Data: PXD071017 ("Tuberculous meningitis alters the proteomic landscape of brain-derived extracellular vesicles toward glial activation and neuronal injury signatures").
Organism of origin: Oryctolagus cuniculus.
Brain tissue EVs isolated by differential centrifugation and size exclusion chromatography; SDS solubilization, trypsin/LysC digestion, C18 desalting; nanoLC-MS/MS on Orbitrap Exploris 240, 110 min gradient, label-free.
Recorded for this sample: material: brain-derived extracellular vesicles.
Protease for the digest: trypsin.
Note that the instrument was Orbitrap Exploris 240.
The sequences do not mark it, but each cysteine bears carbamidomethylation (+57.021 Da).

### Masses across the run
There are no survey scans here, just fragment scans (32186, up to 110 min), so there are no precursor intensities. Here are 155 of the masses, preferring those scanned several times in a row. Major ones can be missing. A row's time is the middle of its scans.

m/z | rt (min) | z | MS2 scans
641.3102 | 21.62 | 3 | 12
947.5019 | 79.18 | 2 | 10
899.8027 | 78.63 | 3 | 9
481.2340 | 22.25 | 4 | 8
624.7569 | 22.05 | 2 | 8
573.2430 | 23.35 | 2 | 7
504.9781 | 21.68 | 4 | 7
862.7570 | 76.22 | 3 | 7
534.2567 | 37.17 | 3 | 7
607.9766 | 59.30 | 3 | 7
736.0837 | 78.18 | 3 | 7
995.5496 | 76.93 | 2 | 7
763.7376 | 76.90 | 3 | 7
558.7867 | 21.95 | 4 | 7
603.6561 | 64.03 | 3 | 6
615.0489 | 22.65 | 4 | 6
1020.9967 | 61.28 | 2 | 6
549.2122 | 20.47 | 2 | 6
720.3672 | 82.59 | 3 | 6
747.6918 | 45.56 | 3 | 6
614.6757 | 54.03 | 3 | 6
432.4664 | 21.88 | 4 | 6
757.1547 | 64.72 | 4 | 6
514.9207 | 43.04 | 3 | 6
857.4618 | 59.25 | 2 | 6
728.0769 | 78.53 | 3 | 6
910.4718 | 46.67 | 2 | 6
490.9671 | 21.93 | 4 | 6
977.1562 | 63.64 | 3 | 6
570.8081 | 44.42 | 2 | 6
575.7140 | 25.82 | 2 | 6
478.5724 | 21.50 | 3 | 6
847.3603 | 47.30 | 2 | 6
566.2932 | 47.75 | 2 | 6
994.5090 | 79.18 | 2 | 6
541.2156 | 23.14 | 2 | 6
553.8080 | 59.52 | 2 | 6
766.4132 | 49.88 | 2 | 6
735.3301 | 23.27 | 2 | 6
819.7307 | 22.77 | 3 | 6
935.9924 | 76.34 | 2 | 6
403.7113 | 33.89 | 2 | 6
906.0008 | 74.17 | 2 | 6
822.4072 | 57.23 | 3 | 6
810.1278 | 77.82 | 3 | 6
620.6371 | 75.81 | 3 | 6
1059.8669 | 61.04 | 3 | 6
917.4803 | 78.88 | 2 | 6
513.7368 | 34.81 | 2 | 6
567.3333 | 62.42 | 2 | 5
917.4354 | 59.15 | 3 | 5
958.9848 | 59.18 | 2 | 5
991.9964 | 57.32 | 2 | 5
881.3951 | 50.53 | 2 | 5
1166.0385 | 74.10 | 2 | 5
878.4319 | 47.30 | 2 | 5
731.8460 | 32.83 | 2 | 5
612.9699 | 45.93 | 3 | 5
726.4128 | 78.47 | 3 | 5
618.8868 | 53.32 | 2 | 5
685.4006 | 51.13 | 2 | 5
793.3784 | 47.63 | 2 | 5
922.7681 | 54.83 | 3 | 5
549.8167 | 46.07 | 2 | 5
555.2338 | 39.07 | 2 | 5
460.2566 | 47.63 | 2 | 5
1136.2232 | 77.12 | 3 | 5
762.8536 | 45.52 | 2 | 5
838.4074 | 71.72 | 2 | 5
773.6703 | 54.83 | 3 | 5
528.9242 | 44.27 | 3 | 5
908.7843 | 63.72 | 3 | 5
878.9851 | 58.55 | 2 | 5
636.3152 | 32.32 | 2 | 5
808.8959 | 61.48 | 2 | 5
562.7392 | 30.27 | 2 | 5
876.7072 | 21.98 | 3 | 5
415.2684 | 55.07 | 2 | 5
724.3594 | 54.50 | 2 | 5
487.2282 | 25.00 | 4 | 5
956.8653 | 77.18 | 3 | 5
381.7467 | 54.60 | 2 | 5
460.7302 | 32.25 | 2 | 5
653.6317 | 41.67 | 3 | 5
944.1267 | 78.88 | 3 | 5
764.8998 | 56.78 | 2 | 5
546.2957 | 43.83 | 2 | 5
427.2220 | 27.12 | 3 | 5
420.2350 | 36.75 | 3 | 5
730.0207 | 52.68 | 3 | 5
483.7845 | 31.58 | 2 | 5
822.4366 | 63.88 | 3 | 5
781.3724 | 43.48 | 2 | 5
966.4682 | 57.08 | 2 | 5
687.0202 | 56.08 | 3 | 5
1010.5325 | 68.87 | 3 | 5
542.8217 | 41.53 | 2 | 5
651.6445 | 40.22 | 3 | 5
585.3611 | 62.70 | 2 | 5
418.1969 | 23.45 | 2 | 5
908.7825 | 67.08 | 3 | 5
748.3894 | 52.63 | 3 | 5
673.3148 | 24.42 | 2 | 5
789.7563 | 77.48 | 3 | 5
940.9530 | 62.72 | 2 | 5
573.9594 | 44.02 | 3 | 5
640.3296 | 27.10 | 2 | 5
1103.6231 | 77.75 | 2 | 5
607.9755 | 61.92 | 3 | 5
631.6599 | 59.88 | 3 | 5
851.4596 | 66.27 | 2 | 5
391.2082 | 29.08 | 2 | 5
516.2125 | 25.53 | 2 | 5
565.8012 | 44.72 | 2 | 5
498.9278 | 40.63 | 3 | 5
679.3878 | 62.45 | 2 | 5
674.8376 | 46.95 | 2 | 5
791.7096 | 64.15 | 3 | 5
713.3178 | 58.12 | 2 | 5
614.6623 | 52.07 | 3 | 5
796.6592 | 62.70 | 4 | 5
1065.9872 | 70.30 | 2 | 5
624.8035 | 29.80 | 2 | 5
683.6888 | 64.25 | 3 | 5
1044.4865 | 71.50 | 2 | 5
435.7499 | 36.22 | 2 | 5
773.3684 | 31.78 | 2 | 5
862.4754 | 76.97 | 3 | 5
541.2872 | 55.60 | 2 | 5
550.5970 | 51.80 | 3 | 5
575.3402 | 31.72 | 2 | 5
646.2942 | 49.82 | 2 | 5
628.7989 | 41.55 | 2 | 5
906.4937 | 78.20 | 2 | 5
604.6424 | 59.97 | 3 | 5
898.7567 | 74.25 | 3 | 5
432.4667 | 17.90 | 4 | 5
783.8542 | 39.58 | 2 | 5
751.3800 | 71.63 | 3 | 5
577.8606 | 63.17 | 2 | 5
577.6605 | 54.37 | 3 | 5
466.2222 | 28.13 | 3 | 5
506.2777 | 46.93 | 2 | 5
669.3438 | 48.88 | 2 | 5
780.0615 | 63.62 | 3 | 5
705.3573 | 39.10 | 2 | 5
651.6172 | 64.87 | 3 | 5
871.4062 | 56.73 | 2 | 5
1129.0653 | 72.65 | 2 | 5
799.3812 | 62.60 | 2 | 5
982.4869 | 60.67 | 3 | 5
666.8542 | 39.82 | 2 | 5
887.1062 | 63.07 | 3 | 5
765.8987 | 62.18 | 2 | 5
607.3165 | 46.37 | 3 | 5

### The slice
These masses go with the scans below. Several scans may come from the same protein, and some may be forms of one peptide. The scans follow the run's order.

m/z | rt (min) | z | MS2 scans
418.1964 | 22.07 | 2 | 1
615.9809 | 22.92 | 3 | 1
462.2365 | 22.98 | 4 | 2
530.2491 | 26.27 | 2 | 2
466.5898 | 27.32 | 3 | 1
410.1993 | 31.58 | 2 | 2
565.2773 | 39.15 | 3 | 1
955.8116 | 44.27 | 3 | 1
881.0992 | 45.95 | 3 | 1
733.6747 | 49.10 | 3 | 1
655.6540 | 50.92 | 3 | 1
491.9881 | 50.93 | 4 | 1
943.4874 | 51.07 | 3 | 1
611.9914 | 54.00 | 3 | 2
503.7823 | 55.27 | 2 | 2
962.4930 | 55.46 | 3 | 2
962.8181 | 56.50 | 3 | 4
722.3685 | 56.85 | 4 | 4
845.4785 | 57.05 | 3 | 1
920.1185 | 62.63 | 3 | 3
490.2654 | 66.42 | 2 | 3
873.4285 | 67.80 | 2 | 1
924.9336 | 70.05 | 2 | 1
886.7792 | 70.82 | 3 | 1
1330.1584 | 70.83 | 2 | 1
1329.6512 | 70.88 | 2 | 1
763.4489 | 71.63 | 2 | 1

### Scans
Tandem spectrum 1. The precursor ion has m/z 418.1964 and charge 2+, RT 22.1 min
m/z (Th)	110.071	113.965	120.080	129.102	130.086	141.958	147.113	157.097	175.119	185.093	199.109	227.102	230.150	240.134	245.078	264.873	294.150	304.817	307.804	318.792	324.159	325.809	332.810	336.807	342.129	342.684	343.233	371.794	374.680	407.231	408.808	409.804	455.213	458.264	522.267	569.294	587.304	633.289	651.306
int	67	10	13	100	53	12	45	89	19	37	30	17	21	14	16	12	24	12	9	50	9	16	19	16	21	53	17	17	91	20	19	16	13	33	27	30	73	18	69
Assignment: SPEDLM(+15.99)K
Certainty: high, 99%
From: Glucose-6-phosphate isomerase (GPI, Q9N1E2)
Interpreted peaks: {"y_1-H2O": 129.102, "y_1-NH3": 130.086, "y_1": 147.113, "a_2": 157.097, "b_2": 185.093, "y_2-CH4SO": 230.150, "y_2": 294.150, "int(PED)": 342.129, "y_6-CH4SO++": 342.684, "y_3-CH4SO": 343.233, "y_6++": 374.680, "y_3": 407.231, "int(PEDL)": 455.213, "y_4-CH4SO": 458.264, "y_4": 522.267, "y_5-CH4SO": 587.304, "y_5-H2O": 633.289, "y_5": 651.306}

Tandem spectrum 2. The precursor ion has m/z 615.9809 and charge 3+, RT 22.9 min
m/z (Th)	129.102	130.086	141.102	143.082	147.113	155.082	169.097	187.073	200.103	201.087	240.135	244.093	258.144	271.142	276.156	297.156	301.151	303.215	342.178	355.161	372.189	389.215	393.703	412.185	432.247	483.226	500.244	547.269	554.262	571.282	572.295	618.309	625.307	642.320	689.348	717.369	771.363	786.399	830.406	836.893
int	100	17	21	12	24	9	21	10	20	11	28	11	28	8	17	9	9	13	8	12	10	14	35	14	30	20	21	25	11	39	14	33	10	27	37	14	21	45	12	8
Assignment: GAAAAAPSGPGAHGGGGALDKR
Certainty: low, 60%
From: Potassium channel tetramerization domain containing 8 (KCTD8, G1TIL8), if the peptide is right
Interpreted peaks: {"b_3": 200.103, "b_4": 271.142, "y_2": 303.215, "b_5": 342.178, "y_16++": 717.369}

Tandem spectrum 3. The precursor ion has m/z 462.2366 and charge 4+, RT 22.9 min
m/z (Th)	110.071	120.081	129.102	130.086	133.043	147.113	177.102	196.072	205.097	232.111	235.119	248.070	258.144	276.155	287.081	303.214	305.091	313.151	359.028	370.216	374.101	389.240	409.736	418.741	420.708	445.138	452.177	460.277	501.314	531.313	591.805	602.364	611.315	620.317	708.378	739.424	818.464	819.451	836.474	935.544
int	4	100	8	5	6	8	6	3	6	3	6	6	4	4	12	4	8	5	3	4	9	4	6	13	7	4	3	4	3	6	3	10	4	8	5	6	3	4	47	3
Assignment: GAAAAAPSGPGAHGGGGALDKR
Certainty: low, 60%
From: Potassium channel tetramerization domain containing 8 (KCTD8, G1TIL8), if the peptide is right
Interpreted peaks: {"imm H": 110.071, "y_2": 303.214, "y_5": 602.364}

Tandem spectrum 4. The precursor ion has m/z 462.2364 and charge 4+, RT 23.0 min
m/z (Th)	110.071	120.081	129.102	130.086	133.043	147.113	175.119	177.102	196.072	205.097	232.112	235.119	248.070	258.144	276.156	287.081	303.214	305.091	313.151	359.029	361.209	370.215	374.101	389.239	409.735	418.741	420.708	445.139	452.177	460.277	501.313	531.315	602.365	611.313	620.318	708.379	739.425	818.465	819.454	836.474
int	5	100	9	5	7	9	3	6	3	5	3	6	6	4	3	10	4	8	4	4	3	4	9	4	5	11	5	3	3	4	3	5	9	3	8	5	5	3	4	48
Assignment: GAAAAAPSGPGAHGGGGALDKR
Certainty: low, 60%
From: Potassium channel tetramerization domain containing 8 (KCTD8, G1TIL8), if the peptide is right
Interpreted peaks: {"imm H": 110.071, "y_1": 175.119, "y_2": 303.214, "y_4": 531.315, "y_5": 602.365}

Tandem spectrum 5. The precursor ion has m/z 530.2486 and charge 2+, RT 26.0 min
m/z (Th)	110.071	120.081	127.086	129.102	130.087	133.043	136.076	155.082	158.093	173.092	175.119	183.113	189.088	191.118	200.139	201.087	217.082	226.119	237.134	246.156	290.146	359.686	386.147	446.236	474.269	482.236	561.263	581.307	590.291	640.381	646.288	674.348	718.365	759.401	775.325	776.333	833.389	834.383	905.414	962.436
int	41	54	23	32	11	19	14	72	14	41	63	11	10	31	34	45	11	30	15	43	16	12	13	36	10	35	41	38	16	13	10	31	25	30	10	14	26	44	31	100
Assignment: PGACIDAEAR
Certainty: high, 99%
From: Semaphorin-4D (SEMA4D, G1T4F3)
Interpreted peaks: {"a_2": 127.086, "imm C(cam)": 133.043, "b_2": 155.082, "y_1-NH3": 158.093, "int(AE-CO)": 173.092, "y_1": 175.119, "int(AE)": 201.087, "b_3": 226.119, "y_2": 246.156, "b_4": 386.147, "y_4": 446.236, "y_5": 561.263, "y_6": 674.348, "y_7": 834.383, "y_8": 905.414, "y_9": 962.436}

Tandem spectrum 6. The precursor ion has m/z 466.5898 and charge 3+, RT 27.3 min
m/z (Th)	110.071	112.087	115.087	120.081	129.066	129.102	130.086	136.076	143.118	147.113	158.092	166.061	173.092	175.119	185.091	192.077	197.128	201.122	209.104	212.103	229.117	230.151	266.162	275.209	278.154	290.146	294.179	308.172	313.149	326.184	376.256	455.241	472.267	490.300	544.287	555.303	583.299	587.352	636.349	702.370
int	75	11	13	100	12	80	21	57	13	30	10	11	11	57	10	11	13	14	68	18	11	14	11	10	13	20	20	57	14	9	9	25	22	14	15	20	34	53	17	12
Assignment: AHVFQIDPNTKK
Certainty: high, 99%
From: Homer protein homolog 1 (HOMER1, G1SXP5)
Interpreted peaks: {"imm H": 110.071, "imm F": 120.081, "y_1-H2O": 129.102, "y_1-NH3": 130.086, "y_1": 147.113, "int(ID-CO)": 201.122, "b_2": 209.104, "int(PN)": 212.103, "int(ID)": 229.117, "int(TK)": 230.151, "y_2": 275.209, "y_5++": 294.179, "b_3": 308.172, "int(PNT)": 313.149, "y_3": 376.256, "b_4": 455.241, "y_8++": 472.267, "y_4": 490.300, "a_5": 555.303, "b_5": 583.299, "y_5": 587.352}

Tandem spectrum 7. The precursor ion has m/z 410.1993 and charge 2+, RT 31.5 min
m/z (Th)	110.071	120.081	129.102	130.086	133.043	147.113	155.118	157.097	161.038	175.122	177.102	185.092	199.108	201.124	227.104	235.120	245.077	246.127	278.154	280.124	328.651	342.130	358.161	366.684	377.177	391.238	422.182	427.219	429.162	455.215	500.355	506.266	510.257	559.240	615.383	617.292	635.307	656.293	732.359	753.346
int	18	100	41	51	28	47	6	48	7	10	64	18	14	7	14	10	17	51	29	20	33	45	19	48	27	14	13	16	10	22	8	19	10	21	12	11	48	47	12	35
Relative to scan 1, the neutral mass is about 15.99 Da lighter. Recurring here: that scan's b_2 and y_1. Moved by the same mass, divided by the ion's charge: scan 1's y_2 to 278.154, y_3 to 391.238, y_4 to 506.266, y_5 to 635.307, y_6++ to 366.684.
Assignment: SPEDLMK
Certainty: high, 99%
From: Glucose-6-phosphate isomerase (GPI, Q9N1E2)
Interpreted peaks: {"y_1-H2O": 129.102, "y_1-NH3": 130.086, "y_1": 147.113, "a_2": 157.097, "b_2": 185.092, "y_2": 278.154, "int(PED)": 342.130, "int(EDL)": 358.161, "y_6++": 366.684, "y_3": 391.238, "b_4": 429.162, "int(PEDL)": 455.215, "y_4": 506.266, "y_5-H2O": 617.292, "y_5": 635.307, "y_6": 732.359}
Likely co-fragmented peptide: GFCLPPHCSR (3+), giving y_3 422.182, y_4 559.240, y_5 656.293, y_6 753.346

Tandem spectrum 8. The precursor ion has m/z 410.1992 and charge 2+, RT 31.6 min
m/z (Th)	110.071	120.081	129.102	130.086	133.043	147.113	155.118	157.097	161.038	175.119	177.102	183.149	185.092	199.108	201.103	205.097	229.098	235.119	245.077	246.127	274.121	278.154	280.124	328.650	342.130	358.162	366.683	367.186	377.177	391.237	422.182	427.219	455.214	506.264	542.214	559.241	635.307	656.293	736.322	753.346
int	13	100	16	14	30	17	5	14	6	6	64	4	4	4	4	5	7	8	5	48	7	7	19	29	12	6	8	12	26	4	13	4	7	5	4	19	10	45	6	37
Same precursor as scan 7 and at about the same time. Recurring here: that scan's b_2, y_1, y_2, y_3, y_4, y_5 and y_6++.
Assignment: SPEDLMK
Certainty: fairly high, 90%
From: Glucose-6-phosphate isomerase (GPI, Q9N1E2)
Interpreted peaks: {"y_1-H2O": 129.102, "y_1-NH3": 130.086, "y_1": 147.113, "a_2": 157.097, "b_2": 185.092, "y_2": 278.154, "y_6++": 366.683, "y_3": 391.237, "y_4": 506.264, "y_5": 635.307}
Likely co-fragmented peptide: GFCLPPHCSR (3+), giving y_1 175.119, b_2 205.097, y_3 422.182, y_4 559.241, y_5 656.293, y_6 753.346

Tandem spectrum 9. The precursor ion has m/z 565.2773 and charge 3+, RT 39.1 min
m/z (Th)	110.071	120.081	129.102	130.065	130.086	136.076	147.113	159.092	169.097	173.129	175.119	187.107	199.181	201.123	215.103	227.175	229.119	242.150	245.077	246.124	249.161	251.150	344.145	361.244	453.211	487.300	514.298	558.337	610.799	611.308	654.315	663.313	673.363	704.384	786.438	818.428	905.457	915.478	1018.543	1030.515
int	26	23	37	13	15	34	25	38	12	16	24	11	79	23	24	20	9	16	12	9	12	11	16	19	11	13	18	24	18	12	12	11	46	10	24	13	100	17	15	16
Assignment: LSWSPAEDHNAPIEK
Certainty: fairly high, 90%
From: Neural cell adhesion molecule L1 (L1CAM, G1TR57)
Interpreted peaks: {"imm H": 110.071, "y_1-H2O": 129.102, "y_1-NH3": 130.086, "y_1": 147.113, "imm W": 159.092, "a_2": 173.129, "b_2": 201.123, "y_11++": 610.799, "y_12++": 654.315, "y_8-H2O": 905.457}
Likely co-fragmented peptide: VDEIDAAIQR (2+), giving y_1 175.119, b_2 215.103, b_3 344.145, y_4 487.300, y_5 558.337, y_6 673.363, y_9 1030.515

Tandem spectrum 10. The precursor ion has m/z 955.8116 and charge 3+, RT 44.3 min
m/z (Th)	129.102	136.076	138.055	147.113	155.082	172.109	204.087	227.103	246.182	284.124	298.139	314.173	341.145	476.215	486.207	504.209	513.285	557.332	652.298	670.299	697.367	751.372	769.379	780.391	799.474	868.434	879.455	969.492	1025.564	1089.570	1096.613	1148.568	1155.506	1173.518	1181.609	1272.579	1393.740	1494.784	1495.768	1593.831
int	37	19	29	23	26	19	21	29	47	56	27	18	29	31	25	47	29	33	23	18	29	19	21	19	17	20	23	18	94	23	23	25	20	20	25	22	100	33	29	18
Assignment: YGPGEPSPASETVVTPEAAPEKNPVDVK
Certainty: fairly high, 90%
From: Neural cell adhesion molecule L1 (L1CAM, G1TR57)
Interpreted peaks: {"y_1-H2O": 129.102, "imm Y": 136.076, "y_1": 147.113, "int(GP)": 155.082, "int(EP)": 227.103, "y_2": 246.182, "int(PGE)": 284.124, "int(PEA)": 298.139, "int(VDV)": 314.173, "int(GPGE)": 341.145, "a_5": 476.215, "b_5-H2O": 486.207, "b_5": 504.209, "y_9++": 513.285, "y_5": 557.332, "y_13++": 697.367, "y_7": 799.474, "y_9": 1025.564, "y_21++": 1089.570, "y_10": 1096.613, "b_12-H2O": 1155.506, "b_12": 1173.518, "y_23++": 1181.609, "b_13": 1272.579, "y_13": 1393.740, "y_14": 1494.784, "y_15": 1593.831}

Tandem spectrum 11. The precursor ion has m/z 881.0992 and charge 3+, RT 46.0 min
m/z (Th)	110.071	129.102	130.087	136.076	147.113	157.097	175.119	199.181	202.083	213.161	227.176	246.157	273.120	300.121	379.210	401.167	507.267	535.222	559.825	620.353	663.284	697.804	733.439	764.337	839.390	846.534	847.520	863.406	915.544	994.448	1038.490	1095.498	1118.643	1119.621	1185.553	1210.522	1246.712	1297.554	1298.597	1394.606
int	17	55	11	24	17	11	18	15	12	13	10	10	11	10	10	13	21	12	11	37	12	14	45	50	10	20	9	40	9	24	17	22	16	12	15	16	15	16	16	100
Assignment: IQHGALILSNAQPSDTMVTQCEAR via the M+1 peak
Certainty: high, 98%
From: Neural cell adhesion molecule L1 (L1CAM, G1TR57)
Interpreted peaks: {"imm H": 110.071, "y_1": 175.119, "int(LI-CO)": 199.181, "int(SN)": 202.083, "int(LI)": 227.176, "y_2": 246.157, "int(SNA)": 273.120, "int(PSD)": 300.121, "b_3": 379.210, "int(PSDT)": 401.167, "b_5": 507.267, "y_4": 535.222, "b_11++": 559.825, "b_6": 620.353, "y_5": 663.284, "y_12++": 697.804, "b_7": 733.439, "y_6": 764.337, "b_8": 846.534, "y_7": 863.406, "b_9-H2O": 915.544, "y_8": 994.448, "y_9": 1095.498, "b_11": 1118.643, "y_10": 1210.522, "b_12": 1246.712, "y_11": 1297.554, "y_12": 1394.606}

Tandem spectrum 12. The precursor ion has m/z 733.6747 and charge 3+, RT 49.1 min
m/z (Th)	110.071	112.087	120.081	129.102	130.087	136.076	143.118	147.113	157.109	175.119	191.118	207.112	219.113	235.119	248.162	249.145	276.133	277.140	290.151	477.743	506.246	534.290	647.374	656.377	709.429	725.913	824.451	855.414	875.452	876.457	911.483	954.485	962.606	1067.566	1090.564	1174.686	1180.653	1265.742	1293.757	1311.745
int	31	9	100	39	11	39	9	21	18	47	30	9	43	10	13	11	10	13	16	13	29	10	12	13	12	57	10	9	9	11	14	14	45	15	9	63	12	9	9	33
Assignment: FAAYFQQGDMESN(+0.98)GKYITK
Certainty: fairly high, 90%
From: Glucose-6-phosphate isomerase (GPI, Q9N1E2)
Interpreted peaks: {"imm F": 120.081, "y_1-H2O": 129.102, "y_1-NH3": 130.087, "imm Y": 136.076, "y_1": 147.113, "a_2": 191.118, "b_2": 219.113, "y_2": 248.162, "b_3": 290.151, "y_6": 709.429, "y_7": 824.451, "y_8": 911.483}

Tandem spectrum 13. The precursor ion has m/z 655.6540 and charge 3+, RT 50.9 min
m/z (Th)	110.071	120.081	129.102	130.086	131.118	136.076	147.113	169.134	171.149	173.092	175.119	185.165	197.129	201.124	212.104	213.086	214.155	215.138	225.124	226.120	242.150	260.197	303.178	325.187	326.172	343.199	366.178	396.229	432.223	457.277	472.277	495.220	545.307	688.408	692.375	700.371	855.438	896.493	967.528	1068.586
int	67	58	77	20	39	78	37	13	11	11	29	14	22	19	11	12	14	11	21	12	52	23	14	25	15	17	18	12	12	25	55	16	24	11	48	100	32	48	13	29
Assignment: DLHELGDSDKYFLEAGR
Certainty: fairly high, 90%
From: Neural cell adhesion molecule L1 (L1CAM, G1TR57)
Interpreted peaks: {"imm H": 110.071, "imm F": 120.081, "imm Y": 136.076, "y_1": 175.119, "a_2": 201.124, "y_3": 303.178, "b_3": 366.178, "y_4": 432.223, "b_4": 495.220, "y_5": 545.307, "y_6": 692.375, "y_7": 855.438}
Likely co-fragmented peptide: LQTAPVPMPDLK (2+), giving y_1 147.113, b_2 242.150, y_2 260.197, b_3 343.199, y_4 472.277, y_6 700.371, y_8 896.493, y_9 967.528

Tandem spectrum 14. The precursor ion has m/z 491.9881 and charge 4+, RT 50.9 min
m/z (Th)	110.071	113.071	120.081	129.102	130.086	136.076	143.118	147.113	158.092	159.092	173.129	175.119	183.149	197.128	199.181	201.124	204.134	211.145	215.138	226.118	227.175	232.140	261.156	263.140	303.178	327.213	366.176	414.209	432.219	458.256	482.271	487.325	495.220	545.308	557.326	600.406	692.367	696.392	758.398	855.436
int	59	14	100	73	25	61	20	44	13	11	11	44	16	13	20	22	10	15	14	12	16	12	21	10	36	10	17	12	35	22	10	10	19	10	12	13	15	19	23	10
The same neutral mass as scan 13, at another charge and at about the same time. The peaks in common include scan 13's b_3, b_4, y_1, y_3, y_4, y_5, y_6 and y_7.
Assignment: DLHELGDSDKYFLEAGR
Certainty: high, 99%
From: Neural cell adhesion molecule L1 (L1CAM, G1TR57)
Interpreted peaks: {"imm H": 110.071, "imm F": 120.081, "imm Y": 136.076, "y_1-NH3": 158.092, "y_1": 175.119, "a_2": 201.124, "y_2": 232.140, "y_3": 303.178, "b_3": 366.176, "y_4-H2O": 414.209, "y_4": 432.219, "b_4": 495.220, "y_5": 545.308, "y_6": 692.367, "y_7": 855.436}

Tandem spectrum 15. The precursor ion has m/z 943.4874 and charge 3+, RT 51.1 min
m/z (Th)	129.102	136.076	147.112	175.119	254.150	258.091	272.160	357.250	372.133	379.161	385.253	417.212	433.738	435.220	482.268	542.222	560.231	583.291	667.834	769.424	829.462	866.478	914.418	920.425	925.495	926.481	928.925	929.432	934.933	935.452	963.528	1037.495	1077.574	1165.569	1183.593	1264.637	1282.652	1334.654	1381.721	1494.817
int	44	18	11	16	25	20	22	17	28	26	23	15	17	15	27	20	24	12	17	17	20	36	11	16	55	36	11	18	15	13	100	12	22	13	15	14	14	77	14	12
Assignment: VKPVEVEEGESVVLPCNPPPSAEPLR
Certainty: fairly high, 90%
From: Neural cell adhesion molecule L1 (L1CAM, G1TR57)
Interpreted peaks: {"y_1": 175.119, "int(PC)": 258.091, "int(PCN)": 372.133, "y_3": 385.253, "y_8++": 433.738, "y_9++": 482.268, "b_11-H2O++": 583.291, "y_12++": 667.834, "y_7": 769.424, "y_8": 866.478, "y_9": 963.528, "y_10": 1077.574, "b_11-H2O": 1165.569, "b_11": 1183.593, "b_12-H2O": 1264.637, "b_12": 1282.652, "y_12": 1334.654, "b_13": 1381.721, "b_14": 1494.817}

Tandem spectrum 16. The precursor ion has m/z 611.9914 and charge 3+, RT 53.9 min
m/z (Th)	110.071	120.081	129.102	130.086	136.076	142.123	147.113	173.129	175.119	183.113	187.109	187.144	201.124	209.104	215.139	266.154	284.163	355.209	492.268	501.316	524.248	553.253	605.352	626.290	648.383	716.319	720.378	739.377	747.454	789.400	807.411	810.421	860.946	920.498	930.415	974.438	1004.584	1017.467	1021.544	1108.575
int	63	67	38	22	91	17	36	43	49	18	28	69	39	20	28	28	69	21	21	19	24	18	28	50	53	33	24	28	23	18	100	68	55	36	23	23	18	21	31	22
Assignment: LTCSRPDSGLVFNVLR
Certainty: high, 99%
From: Semaphorin-4D (SEMA4D, G1T4F3)
Interpreted peaks: {"imm F": 120.081, "y_1": 175.119, "a_2": 187.144, "b_2": 215.139, "y_4": 501.316, "y_5": 648.383, "y_6": 747.454, "y_14++": 810.421, "y_15++": 860.946, "b_9": 974.438, "y_9": 1004.584}
Likely co-fragmented peptide: RDPQELYDVYCFAR (3+), giving y_4 553.253, b_5 626.290, y_5 716.319, b_6 739.377, y_7 930.415, b_8 1017.467

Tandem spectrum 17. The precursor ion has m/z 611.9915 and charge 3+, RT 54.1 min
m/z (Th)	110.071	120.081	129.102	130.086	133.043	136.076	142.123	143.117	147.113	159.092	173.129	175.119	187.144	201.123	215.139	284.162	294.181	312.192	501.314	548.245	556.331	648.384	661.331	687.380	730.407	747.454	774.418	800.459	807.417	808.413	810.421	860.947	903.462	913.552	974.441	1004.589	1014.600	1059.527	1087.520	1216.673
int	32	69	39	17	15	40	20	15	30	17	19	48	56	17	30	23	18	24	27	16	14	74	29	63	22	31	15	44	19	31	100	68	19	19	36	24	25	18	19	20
Same precursor as scan 16 and at about the same time. Recurring here: scan 16's b_9, y_1, y_4, y_5, y_6, y_9, y_14++ and y_15++.
Assignment: LTCSRPDSGLVFNVLR
Certainty: high, 99%
From: Semaphorin-4D (SEMA4D, G1T4F3)
Interpreted peaks: {"imm F": 120.081, "imm C(cam)": 133.043, "y_1": 175.119, "a_2": 187.144, "b_2": 215.139, "y_4": 501.314, "y_5": 648.384, "y_13++": 730.407, "y_6": 747.454, "y_14++": 810.421, "y_15++": 860.947, "b_9": 974.441, "y_9": 1004.589, "a_10": 1059.527, "b_10": 1087.520, "y_11": 1216.673}

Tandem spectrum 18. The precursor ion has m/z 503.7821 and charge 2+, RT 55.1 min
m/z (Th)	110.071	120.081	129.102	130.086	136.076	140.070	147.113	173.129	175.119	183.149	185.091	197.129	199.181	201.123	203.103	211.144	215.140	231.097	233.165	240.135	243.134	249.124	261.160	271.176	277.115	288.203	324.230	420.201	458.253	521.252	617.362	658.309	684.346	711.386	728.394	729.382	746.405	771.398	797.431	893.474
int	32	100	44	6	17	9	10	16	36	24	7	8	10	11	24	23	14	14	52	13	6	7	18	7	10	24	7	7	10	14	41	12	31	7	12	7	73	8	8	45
Assignment: IFELSELR
Certainty: high, 99%
From: Homer protein homolog 1 (HOMER1, G1SXP5)
Interpreted peaks: {"imm F": 120.081, "int(LS-CO)": 173.129, "y_1": 175.119, "int(LS)": 201.123, "int(EL-CO)": 215.140, "a_2": 233.165, "int(EL)": 243.134, "b_2": 261.160, "y_2-NH3": 271.176, "y_2": 288.203, "y_5": 617.362, "y_6-H2O": 728.394, "y_6-NH3": 729.382, "y_6": 746.405, "y_7": 893.474}
Likely co-fragmented peptide: TEILSLEKPLLLHTGMGR (4+), giving b_2 231.097, y_4 420.201, y_5 521.252, y_6 658.309, y_7 771.398

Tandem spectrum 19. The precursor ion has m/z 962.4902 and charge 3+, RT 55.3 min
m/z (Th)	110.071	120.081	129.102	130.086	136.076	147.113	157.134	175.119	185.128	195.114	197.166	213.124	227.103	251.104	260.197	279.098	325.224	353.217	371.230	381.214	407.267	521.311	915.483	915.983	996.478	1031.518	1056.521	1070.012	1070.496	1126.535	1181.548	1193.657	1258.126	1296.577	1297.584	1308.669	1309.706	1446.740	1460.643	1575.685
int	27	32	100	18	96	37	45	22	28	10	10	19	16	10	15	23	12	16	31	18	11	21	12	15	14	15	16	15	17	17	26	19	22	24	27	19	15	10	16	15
Assignment: KIEPELDGSSPVTSHDSSTNGLINFIK
Certainty: fairly high, 90%
From: Glucose-6-phosphate isomerase (GPI, Q9N1E2)
Interpreted peaks: {"imm H": 110.071, "imm F": 120.081, "y_1-H2O": 129.102, "y_1-NH3": 130.086, "y_1": 147.113, "y_2": 260.197, "b_3-H2O": 353.217, "b_3": 371.230, "y_3": 407.267, "y_4": 521.311, "y_17++": 915.483, "y_17++ isotope": 915.983, "b_10": 1056.521, "b_21++": 1070.012, "b_22++": 1126.535, "y_11": 1193.657, "y_24++": 1258.126, "y_12": 1308.669}

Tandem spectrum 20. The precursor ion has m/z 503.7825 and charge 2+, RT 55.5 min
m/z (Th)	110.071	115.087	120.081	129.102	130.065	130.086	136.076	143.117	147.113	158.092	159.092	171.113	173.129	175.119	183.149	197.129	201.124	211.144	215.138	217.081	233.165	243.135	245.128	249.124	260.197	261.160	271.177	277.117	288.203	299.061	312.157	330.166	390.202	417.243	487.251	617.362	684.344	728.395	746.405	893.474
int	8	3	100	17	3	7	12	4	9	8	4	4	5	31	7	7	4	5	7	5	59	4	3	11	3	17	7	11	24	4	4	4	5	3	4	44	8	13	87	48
Same precursor as scan 18 and at about the same time. Recurring here: that scan's b_2, y_1, y_2, y_5, y_6 and y_7.
Assignment: IFELSELR
Certainty: high, 99%
From: Homer protein homolog 1 (HOMER1, G1SXP5)
Interpreted peaks: {"imm F": 120.081, "y_1-NH3": 158.092, "int(LS-CO)": 173.129, "y_1": 175.119, "int(LS)": 201.124, "int(EL-CO)": 215.138, "int(SE)": 217.081, "a_2": 233.165, "int(EL)": 243.135, "int(FE-CO)": 249.124, "b_2": 261.160, "y_2-NH3": 271.177, "int(FE)": 277.117, "y_2": 288.203, "int(ELS-H2O)": 312.157, "int(ELS)": 330.166, "b_3": 390.202, "y_3": 417.243, "y_4-NH3": 487.251, "y_5": 617.362, "y_6-H2O": 728.395, "y_6": 746.405, "y_7": 893.474}

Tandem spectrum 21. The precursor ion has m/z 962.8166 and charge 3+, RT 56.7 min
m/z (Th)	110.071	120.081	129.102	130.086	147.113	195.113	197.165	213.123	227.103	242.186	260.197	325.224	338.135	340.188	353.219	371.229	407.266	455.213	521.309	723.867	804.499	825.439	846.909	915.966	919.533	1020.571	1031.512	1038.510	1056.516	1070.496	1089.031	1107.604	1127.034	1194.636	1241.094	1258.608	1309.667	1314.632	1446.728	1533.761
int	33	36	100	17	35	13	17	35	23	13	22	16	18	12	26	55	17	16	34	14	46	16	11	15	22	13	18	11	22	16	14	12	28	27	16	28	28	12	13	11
Against scan 19, this peptide measures about 0.98 Da heavier. Recurring here: scan 19's b_3, b_10, y_1, y_2, y_3 and y_4. Shifted by that mass, divided by the ion's charge: scan 19's b_21++ to 1070.496, b_22++ to 1127.034, y_11 to 1194.636, y_12 to 1309.667, y_17++ to 915.966.
Assignment: KIEPELDGSSPVTSHDSSTN(+0.98)GLINFIK
Certainty: high, 99%
From: Glucose-6-phosphate isomerase (GPI, Q9N1E2)
Interpreted peaks: {"imm H": 110.071, "imm F": 120.081, "y_1-H2O": 129.102, "y_1-NH3": 130.086, "y_1": 147.113, "int(EP)": 227.103, "b_2": 242.186, "y_2": 260.197, "int(IEP)": 340.188, "b_3-H2O": 353.219, "b_3": 371.229, "y_3": 407.266, "int(PELD)": 455.213, "y_4": 521.309, "y_13++": 723.867, "y_7": 804.499, "b_7": 825.439, "b_16++": 846.909, "y_17++": 915.966, "y_8": 919.533, "y_9": 1020.571, "y_20++": 1031.512, "b_10-H2O": 1038.510, "b_10": 1056.516, "b_21++": 1070.496, "y_21++": 1089.031, "y_10": 1107.604, "b_22++": 1127.034, "y_11": 1194.636, "y_24++": 1258.608, "y_12": 1309.667, "y_25-NH3++": 1314.632, "y_13": 1446.728, "y_14": 1533.761}

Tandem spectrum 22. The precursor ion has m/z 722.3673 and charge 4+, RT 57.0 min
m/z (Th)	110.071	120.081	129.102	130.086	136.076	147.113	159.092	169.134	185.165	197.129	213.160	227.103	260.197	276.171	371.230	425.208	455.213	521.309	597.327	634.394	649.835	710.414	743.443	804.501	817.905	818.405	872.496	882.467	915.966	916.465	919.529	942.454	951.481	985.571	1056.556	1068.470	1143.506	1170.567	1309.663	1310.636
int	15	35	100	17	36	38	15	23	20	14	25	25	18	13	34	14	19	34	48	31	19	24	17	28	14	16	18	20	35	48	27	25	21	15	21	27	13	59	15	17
Same neutral mass as scan 21, in a different charge state and at about the same time. Recurring here: that scan's b_3, y_1, y_2, y_4, y_7, y_8, y_12 and y_17++.
Assignment: KIEPELDGSSPVTSHDSSTN(+0.98)GLINFIK
Certainty: high, 98%
From: Glucose-6-phosphate isomerase (GPI, Q9N1E2)
Interpreted peaks: {"imm H": 110.071, "imm F": 120.081, "y_1-H2O": 129.102, "y_1-NH3": 130.086, "y_1": 147.113, "int(PV-CO)": 169.134, "int(PV)": 197.129, "int(EP)": 227.103, "y_2": 260.197, "b_3": 371.230, "int(PELD)": 455.213, "y_4": 521.309, "b_5": 597.327, "y_5": 634.394, "b_6": 710.414, "y_7": 804.501, "y_15++": 817.905, "y_15++ isotope": 818.405, "b_8": 882.467, "y_17++": 915.966, "y_17++ isotope": 916.465, "y_8": 919.529, "b_9-H2O": 951.481, "y_12": 1309.663}

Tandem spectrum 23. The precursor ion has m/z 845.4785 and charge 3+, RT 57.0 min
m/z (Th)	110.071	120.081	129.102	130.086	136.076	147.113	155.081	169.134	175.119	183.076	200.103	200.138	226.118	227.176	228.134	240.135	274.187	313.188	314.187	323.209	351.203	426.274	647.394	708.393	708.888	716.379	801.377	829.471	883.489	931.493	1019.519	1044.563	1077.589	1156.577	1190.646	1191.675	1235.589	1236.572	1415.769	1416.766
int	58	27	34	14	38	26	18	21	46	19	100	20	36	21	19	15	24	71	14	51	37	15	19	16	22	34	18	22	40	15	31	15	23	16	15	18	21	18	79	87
Assignment: AQLLVVGSPGPVPQLEVSDHHLLK via the M+1 peak
Certainty: fairly high, 90%
From: Neural cell adhesion molecule L1 (L1CAM, G1TR57)
Interpreted peaks: {"imm H": 110.071, "y_1-H2O": 129.102, "y_1-NH3": 130.086, "y_1": 147.113, "int(PG)": 155.081, "b_2-NH3": 183.076, "b_2": 200.103, "int(PQ)": 226.118, "int(LL)": 227.176, "b_3": 313.188, "int(PGPV)": 351.203, "b_4": 426.274, "y_5": 647.394, "y_12++": 708.393, "y_12++ isotope": 708.888, "y_16++": 883.489, "y_8-NH3": 931.493, "y_9": 1077.589, "y_10": 1190.646, "y_12": 1415.769, "y_12 isotope": 1416.766}

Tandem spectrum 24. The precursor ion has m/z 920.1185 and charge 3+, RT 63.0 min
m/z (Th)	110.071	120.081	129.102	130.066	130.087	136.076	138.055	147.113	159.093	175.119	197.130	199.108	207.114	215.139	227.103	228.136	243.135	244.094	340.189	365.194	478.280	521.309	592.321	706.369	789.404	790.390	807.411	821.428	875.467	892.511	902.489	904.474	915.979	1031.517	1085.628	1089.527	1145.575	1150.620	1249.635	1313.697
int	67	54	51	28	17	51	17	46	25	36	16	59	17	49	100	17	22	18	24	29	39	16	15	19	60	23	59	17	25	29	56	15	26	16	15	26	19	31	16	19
Compared with scan 21, the neutral mass is about 128.09 Da lighter. The peaks in common include that scan's y_1, y_4, y_17++ and y_20++. Moved by the same mass: that scan's b_3 to 243.135 (b_2 here).
Assignment: IEPELDGSSPVTSHDSSTN(+0.98)GLINFIK
Certainty: low, 60%
From: Glucose-6-phosphate isomerase (GPI, Q9N1E2), if the peptide is right
Interpreted peaks: {"imm H": 110.071, "imm F": 120.081, "y_1-H2O": 129.102, "y_1-NH3": 130.087, "y_1": 147.113, "a_2": 215.139, "b_2": 243.135, "b_3": 340.189, "y_4": 521.309, "y_8-NH3": 902.489, "y_17++": 915.979, "y_20++": 1031.517, "y_22++": 1145.575, "y_24-H2O++": 1249.635}

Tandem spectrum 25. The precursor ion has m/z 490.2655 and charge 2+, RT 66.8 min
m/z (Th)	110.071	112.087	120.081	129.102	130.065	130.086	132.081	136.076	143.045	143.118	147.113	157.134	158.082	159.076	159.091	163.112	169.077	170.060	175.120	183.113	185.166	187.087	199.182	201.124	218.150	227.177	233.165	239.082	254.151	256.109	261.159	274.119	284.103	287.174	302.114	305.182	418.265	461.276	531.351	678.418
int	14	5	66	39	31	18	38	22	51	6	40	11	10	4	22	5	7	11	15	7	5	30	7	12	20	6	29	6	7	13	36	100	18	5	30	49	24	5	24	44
Assignment: DWFLLSAK
Certainty: high, 99%
From: Glucose-6-phosphate isomerase (GPI, Q9N1E2)
Interpreted peaks: {"imm F": 120.081, "y_1-H2O": 129.102, "y_1-NH3": 130.086, "y_1": 147.113, "int(SA)": 159.076, "imm W": 159.091, "int(LL-CO)": 199.182, "y_2-NH3": 201.124, "y_2": 218.150, "int(LL)": 227.177, "int(FL-CO)": 233.165, "int(FL)": 261.159, "a_2": 274.119, "b_2-H2O": 284.103, "y_3-H2O": 287.174, "b_2": 302.114, "y_3": 305.182, "y_4": 418.265, "int(FLLS)": 461.276, "y_5": 531.351, "y_6": 678.418}

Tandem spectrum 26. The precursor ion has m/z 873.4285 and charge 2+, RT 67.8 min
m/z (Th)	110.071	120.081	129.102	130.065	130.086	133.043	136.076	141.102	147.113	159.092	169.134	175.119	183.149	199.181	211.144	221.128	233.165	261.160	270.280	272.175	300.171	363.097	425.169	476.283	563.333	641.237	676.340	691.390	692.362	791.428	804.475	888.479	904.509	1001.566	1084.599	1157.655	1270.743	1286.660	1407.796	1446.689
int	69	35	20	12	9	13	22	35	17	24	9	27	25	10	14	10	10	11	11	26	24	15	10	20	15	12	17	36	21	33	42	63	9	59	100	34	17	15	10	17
Assignment: IWCSDPVPGLMAFPR
Certainty: high, 99%
From: Tyrosine-protein kinase receptor (NTRK2, G1SXT8)
Interpreted peaks: {"imm F": 120.081, "imm C(cam)": 133.043, "imm W": 159.092, "y_1": 175.119, "y_2": 272.175, "b_2": 300.171, "int(CSD)": 363.097, "y_7": 791.428, "y_8": 888.479, "y_10": 1084.599, "y_12": 1286.660, "y_13": 1446.689}

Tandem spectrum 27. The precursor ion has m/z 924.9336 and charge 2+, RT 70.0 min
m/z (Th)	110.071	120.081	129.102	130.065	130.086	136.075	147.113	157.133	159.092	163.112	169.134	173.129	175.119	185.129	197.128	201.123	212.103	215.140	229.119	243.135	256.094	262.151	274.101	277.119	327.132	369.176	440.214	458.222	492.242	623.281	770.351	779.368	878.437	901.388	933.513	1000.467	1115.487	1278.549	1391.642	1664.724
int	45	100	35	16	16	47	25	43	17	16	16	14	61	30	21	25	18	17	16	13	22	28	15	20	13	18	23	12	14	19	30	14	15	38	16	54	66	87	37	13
Assignment: ALDGTLYDVMFMSTER
Certainty: high, 99%
From: Semaphorin-4D (SEMA4D, G1T4F3)
Interpreted peaks: {"imm F": 120.081, "imm Y": 136.075, "a_2": 157.133, "y_1": 175.119, "b_2": 185.129, "int(TL-H2O)": 197.128, "int(LD-CO)": 201.123, "int(TL)": 215.140, "int(LD)": 229.119, "b_5-H2O": 440.214, "b_5": 458.222, "y_4": 492.242, "y_5": 623.281, "y_6": 770.351, "y_7": 901.388, "y_8": 1000.467, "y_9": 1115.487, "y_10": 1278.549, "y_11": 1391.642, "y_14": 1664.724}

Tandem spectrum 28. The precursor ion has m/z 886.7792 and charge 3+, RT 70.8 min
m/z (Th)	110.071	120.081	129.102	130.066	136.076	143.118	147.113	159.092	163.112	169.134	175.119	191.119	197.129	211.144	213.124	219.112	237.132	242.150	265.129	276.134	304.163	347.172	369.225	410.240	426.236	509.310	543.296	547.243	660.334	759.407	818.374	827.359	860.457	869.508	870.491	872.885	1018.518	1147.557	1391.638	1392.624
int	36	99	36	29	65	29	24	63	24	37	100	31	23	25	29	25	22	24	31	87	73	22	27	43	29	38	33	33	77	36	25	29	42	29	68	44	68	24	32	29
Assignment: AFGAPVPTVQWLDEEGTTVLQDER
Certainty: fairly high, 90%
From: Neural cell adhesion molecule L1 (L1CAM, G1TR57)
Interpreted peaks: {"imm F": 120.081, "imm W": 159.092, "int(PV-CO)": 169.134, "y_1": 175.119, "a_2": 191.119, "int(PV)": 197.129, "b_2": 219.112, "int(LQ)": 242.150, "b_3": 276.134, "y_2": 304.163, "b_4": 347.172, "int(PTVQ)": 426.236, "b_6": 543.296, "y_4": 547.243, "y_5": 660.334, "y_6": 759.407, "y_7": 860.457, "y_9": 1018.518, "y_10": 1147.557, "y_12": 1391.638}

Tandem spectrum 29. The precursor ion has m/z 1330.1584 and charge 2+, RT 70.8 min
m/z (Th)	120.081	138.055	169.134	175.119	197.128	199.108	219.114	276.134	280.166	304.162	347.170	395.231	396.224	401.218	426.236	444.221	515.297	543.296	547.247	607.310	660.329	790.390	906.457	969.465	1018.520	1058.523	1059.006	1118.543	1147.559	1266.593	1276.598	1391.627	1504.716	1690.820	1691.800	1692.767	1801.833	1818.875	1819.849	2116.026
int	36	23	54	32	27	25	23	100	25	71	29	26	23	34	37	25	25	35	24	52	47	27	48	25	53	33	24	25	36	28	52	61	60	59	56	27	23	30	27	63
Assignment: AFGAPVPTVQWLDEEGTTVLQDER via the M+1 peak
Certainty: high, 99%
From: Neural cell adhesion molecule L1 (L1CAM, G1TR57)
Interpreted peaks: {"imm F": 120.081, "int(PV-CO)": 169.134, "y_1": 175.119, "int(PV)": 197.128, "int(PT)": 199.108, "b_2": 219.114, "b_3": 276.134, "y_2": 304.162, "b_4": 347.170, "int(PVPT)": 395.231, "int(PTVQ)": 426.236, "b_5": 444.221, "a_6": 515.297, "b_6": 543.296, "y_4": 547.247, "y_5": 660.329, "y_9": 1018.520, "y_18++": 1058.523, "y_10": 1147.559, "y_11": 1276.598, "y_12": 1391.627, "y_13": 1504.716, "y_14": 1690.820, "y_15-NH3": 1801.833, "y_15": 1818.875, "y_18": 2116.026}

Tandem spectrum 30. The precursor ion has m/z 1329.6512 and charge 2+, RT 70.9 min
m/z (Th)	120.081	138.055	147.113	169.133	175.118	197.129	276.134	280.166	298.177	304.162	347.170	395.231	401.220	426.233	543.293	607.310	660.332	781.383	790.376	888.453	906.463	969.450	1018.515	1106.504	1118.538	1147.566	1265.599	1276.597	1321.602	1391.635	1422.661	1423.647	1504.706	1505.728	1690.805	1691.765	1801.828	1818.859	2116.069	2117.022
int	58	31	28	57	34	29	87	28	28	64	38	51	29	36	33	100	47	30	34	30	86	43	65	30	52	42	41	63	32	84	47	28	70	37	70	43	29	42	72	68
Same neutral mass as scan 28, in a different charge state and at about the same time. Shared peaks include scan 28's b_4, b_6, y_1, y_2, y_5, y_9, y_10 and y_12.
Assignment: AFGAPVPTVQWLDEEGTTVLQDER
Certainty: high, 99%
From: Neural cell adhesion molecule L1 (L1CAM, G1TR57)
Interpreted peaks: {"imm F": 120.081, "int(PV-CO)": 169.133, "y_1": 175.118, "int(PV)": 197.129, "b_3": 276.134, "int(VPT-H2O)": 280.166, "int(VPT)": 298.177, "y_2": 304.162, "b_4": 347.170, "int(PVPT)": 395.231, "int(PTVQ)": 426.233, "b_6": 543.293, "y_5": 660.332, "y_9": 1018.515, "y_10": 1147.566, "y_11": 1276.597, "y_12": 1391.635, "y_13": 1504.706, "y_14": 1690.805, "y_15-NH3": 1801.828, "y_15": 1818.859}

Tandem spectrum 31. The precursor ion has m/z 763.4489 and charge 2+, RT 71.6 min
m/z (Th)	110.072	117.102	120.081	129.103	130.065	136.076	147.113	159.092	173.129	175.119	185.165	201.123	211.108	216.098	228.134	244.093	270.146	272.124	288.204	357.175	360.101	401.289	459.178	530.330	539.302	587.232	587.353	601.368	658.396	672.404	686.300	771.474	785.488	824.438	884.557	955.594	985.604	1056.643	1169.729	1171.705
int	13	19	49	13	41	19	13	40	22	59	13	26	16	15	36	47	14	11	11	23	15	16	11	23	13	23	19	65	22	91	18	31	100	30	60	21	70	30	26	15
Assignment: NEILTAILAPLTTR
Certainty: high, 99%
From: Alpha-ketoglutarate-dependent dioxygenase FTO (FTO, A0A5F9CDX7)
Interpreted peaks: {"y_1": 175.119, "a_2": 216.098, "b_2": 244.093, "b_3": 357.175, "y_5": 587.353, "y_7": 771.474, "y_8": 884.557, "y_9": 955.594, "y_10": 1056.643, "y_11": 1169.729}
Likely co-fragmented peptide: VQDDEVGDGTTSVTVLAAELLR (3+), giving b_2 228.134, y_2 288.204, y_3 401.289, y_4 530.330, b_5 587.232, y_5 601.368, y_6 672.404, b_6 686.300, y_7 785.488, y_9 985.604, y_11 1171.705

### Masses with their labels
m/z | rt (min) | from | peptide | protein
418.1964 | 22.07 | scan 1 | SPEDLM(+15.99)K | GPI
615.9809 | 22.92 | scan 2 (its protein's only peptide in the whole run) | GAAAAAPSGPGAHGGGGALDKR (uncertain) | KCTD8, if the peptide is right (rests on one peptide)
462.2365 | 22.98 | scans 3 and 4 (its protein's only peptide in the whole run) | GAAAAAPSGPGAHGGGGALDKR (uncertain) | KCTD8, if the peptide is right (rests on one peptide)
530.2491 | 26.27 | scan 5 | PGACIDAEAR | SEMA4D
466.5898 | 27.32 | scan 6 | AHVFQIDPNTKK | HOMER1
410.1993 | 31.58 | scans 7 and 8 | SPEDLMK | GPI
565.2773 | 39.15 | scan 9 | LSWSPAEDHNAPIEK | L1CAM
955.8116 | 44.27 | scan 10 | YGPGEPSPASETVVTPEAAPEKNPVDVK | L1CAM
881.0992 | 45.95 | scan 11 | IQHGALILSNAQPSDTMVTQCEAR via the M+1 peak | L1CAM
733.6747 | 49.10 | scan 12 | FAAYFQQGDMESN(+0.98)GKYITK | GPI
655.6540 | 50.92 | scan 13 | DLHELGDSDKYFLEAGR | L1CAM
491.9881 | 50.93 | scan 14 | DLHELGDSDKYFLEAGR | L1CAM
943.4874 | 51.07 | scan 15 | VKPVEVEEGESVVLPCNPPPSAEPLR | L1CAM
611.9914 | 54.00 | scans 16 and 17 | LTCSRPDSGLVFNVLR | SEMA4D
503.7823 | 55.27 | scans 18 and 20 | IFELSELR | HOMER1
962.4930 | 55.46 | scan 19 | KIEPELDGSSPVTSHDSSTNGLINFIK | GPI
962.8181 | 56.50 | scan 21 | KIEPELDGSSPVTSHDSSTN(+0.98)GLINFIK | GPI
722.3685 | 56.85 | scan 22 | KIEPELDGSSPVTSHDSSTN(+0.98)GLINFIK | GPI
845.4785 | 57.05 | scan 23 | AQLLVVGSPGPVPQLEVSDHHLLK via the M+1 peak | L1CAM
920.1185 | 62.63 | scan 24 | IEPELDGSSPVTSHDSSTN(+0.98)GLINFIK (uncertain) | GPI, if the peptide is right
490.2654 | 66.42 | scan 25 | DWFLLSAK | GPI
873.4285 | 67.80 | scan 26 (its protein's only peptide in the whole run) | IWCSDPVPGLMAFPR | NTRK2 (rests on one peptide)
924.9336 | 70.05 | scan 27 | ALDGTLYDVMFMSTER | SEMA4D
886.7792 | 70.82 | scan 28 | AFGAPVPTVQWLDEEGTTVLQDER | L1CAM
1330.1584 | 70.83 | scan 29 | AFGAPVPTVQWLDEEGTTVLQDER via the M+1 peak | L1CAM
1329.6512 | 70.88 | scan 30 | AFGAPVPTVQWLDEEGTTVLQDER | L1CAM
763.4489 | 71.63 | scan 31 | NEILTAILAPLTTR | FTO

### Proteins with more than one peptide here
- Scans 1, 7, 8, 12, 19, 21, 22 and 25: 4 peptides of Glucose-6-phosphate isomerase (GPI, Q9N1E2). These scans cover residues 227-234, 348-366, 455-461 and 524-550 of its 558 residues. Scan 24 may belong here too.
- Scans 5, 16, 17 and 27: 3 peptides of Semaphorin-4D (SEMA4D, G1T4F3). These scans cover residues 279-294, 367-376 and 430-445 of its 864 residues.
- Scans 6, 18 and 20: 2 peptides of Homer protein homolog 1 (HOMER1, G1SXP5). These scans cover residues 11-22 and 337-344 of its 354 residues.
- Scans 9, 10, 11, 13, 14, 15, 23, 28, 29 and 30: 7 peptides of Neural cell adhesion molecule L1 (L1CAM, G1TR57). These scans cover residues 143-168, 384-407, 450-473, 559-575, 604-627, 633-647 and 695-722 of its 1256 residues.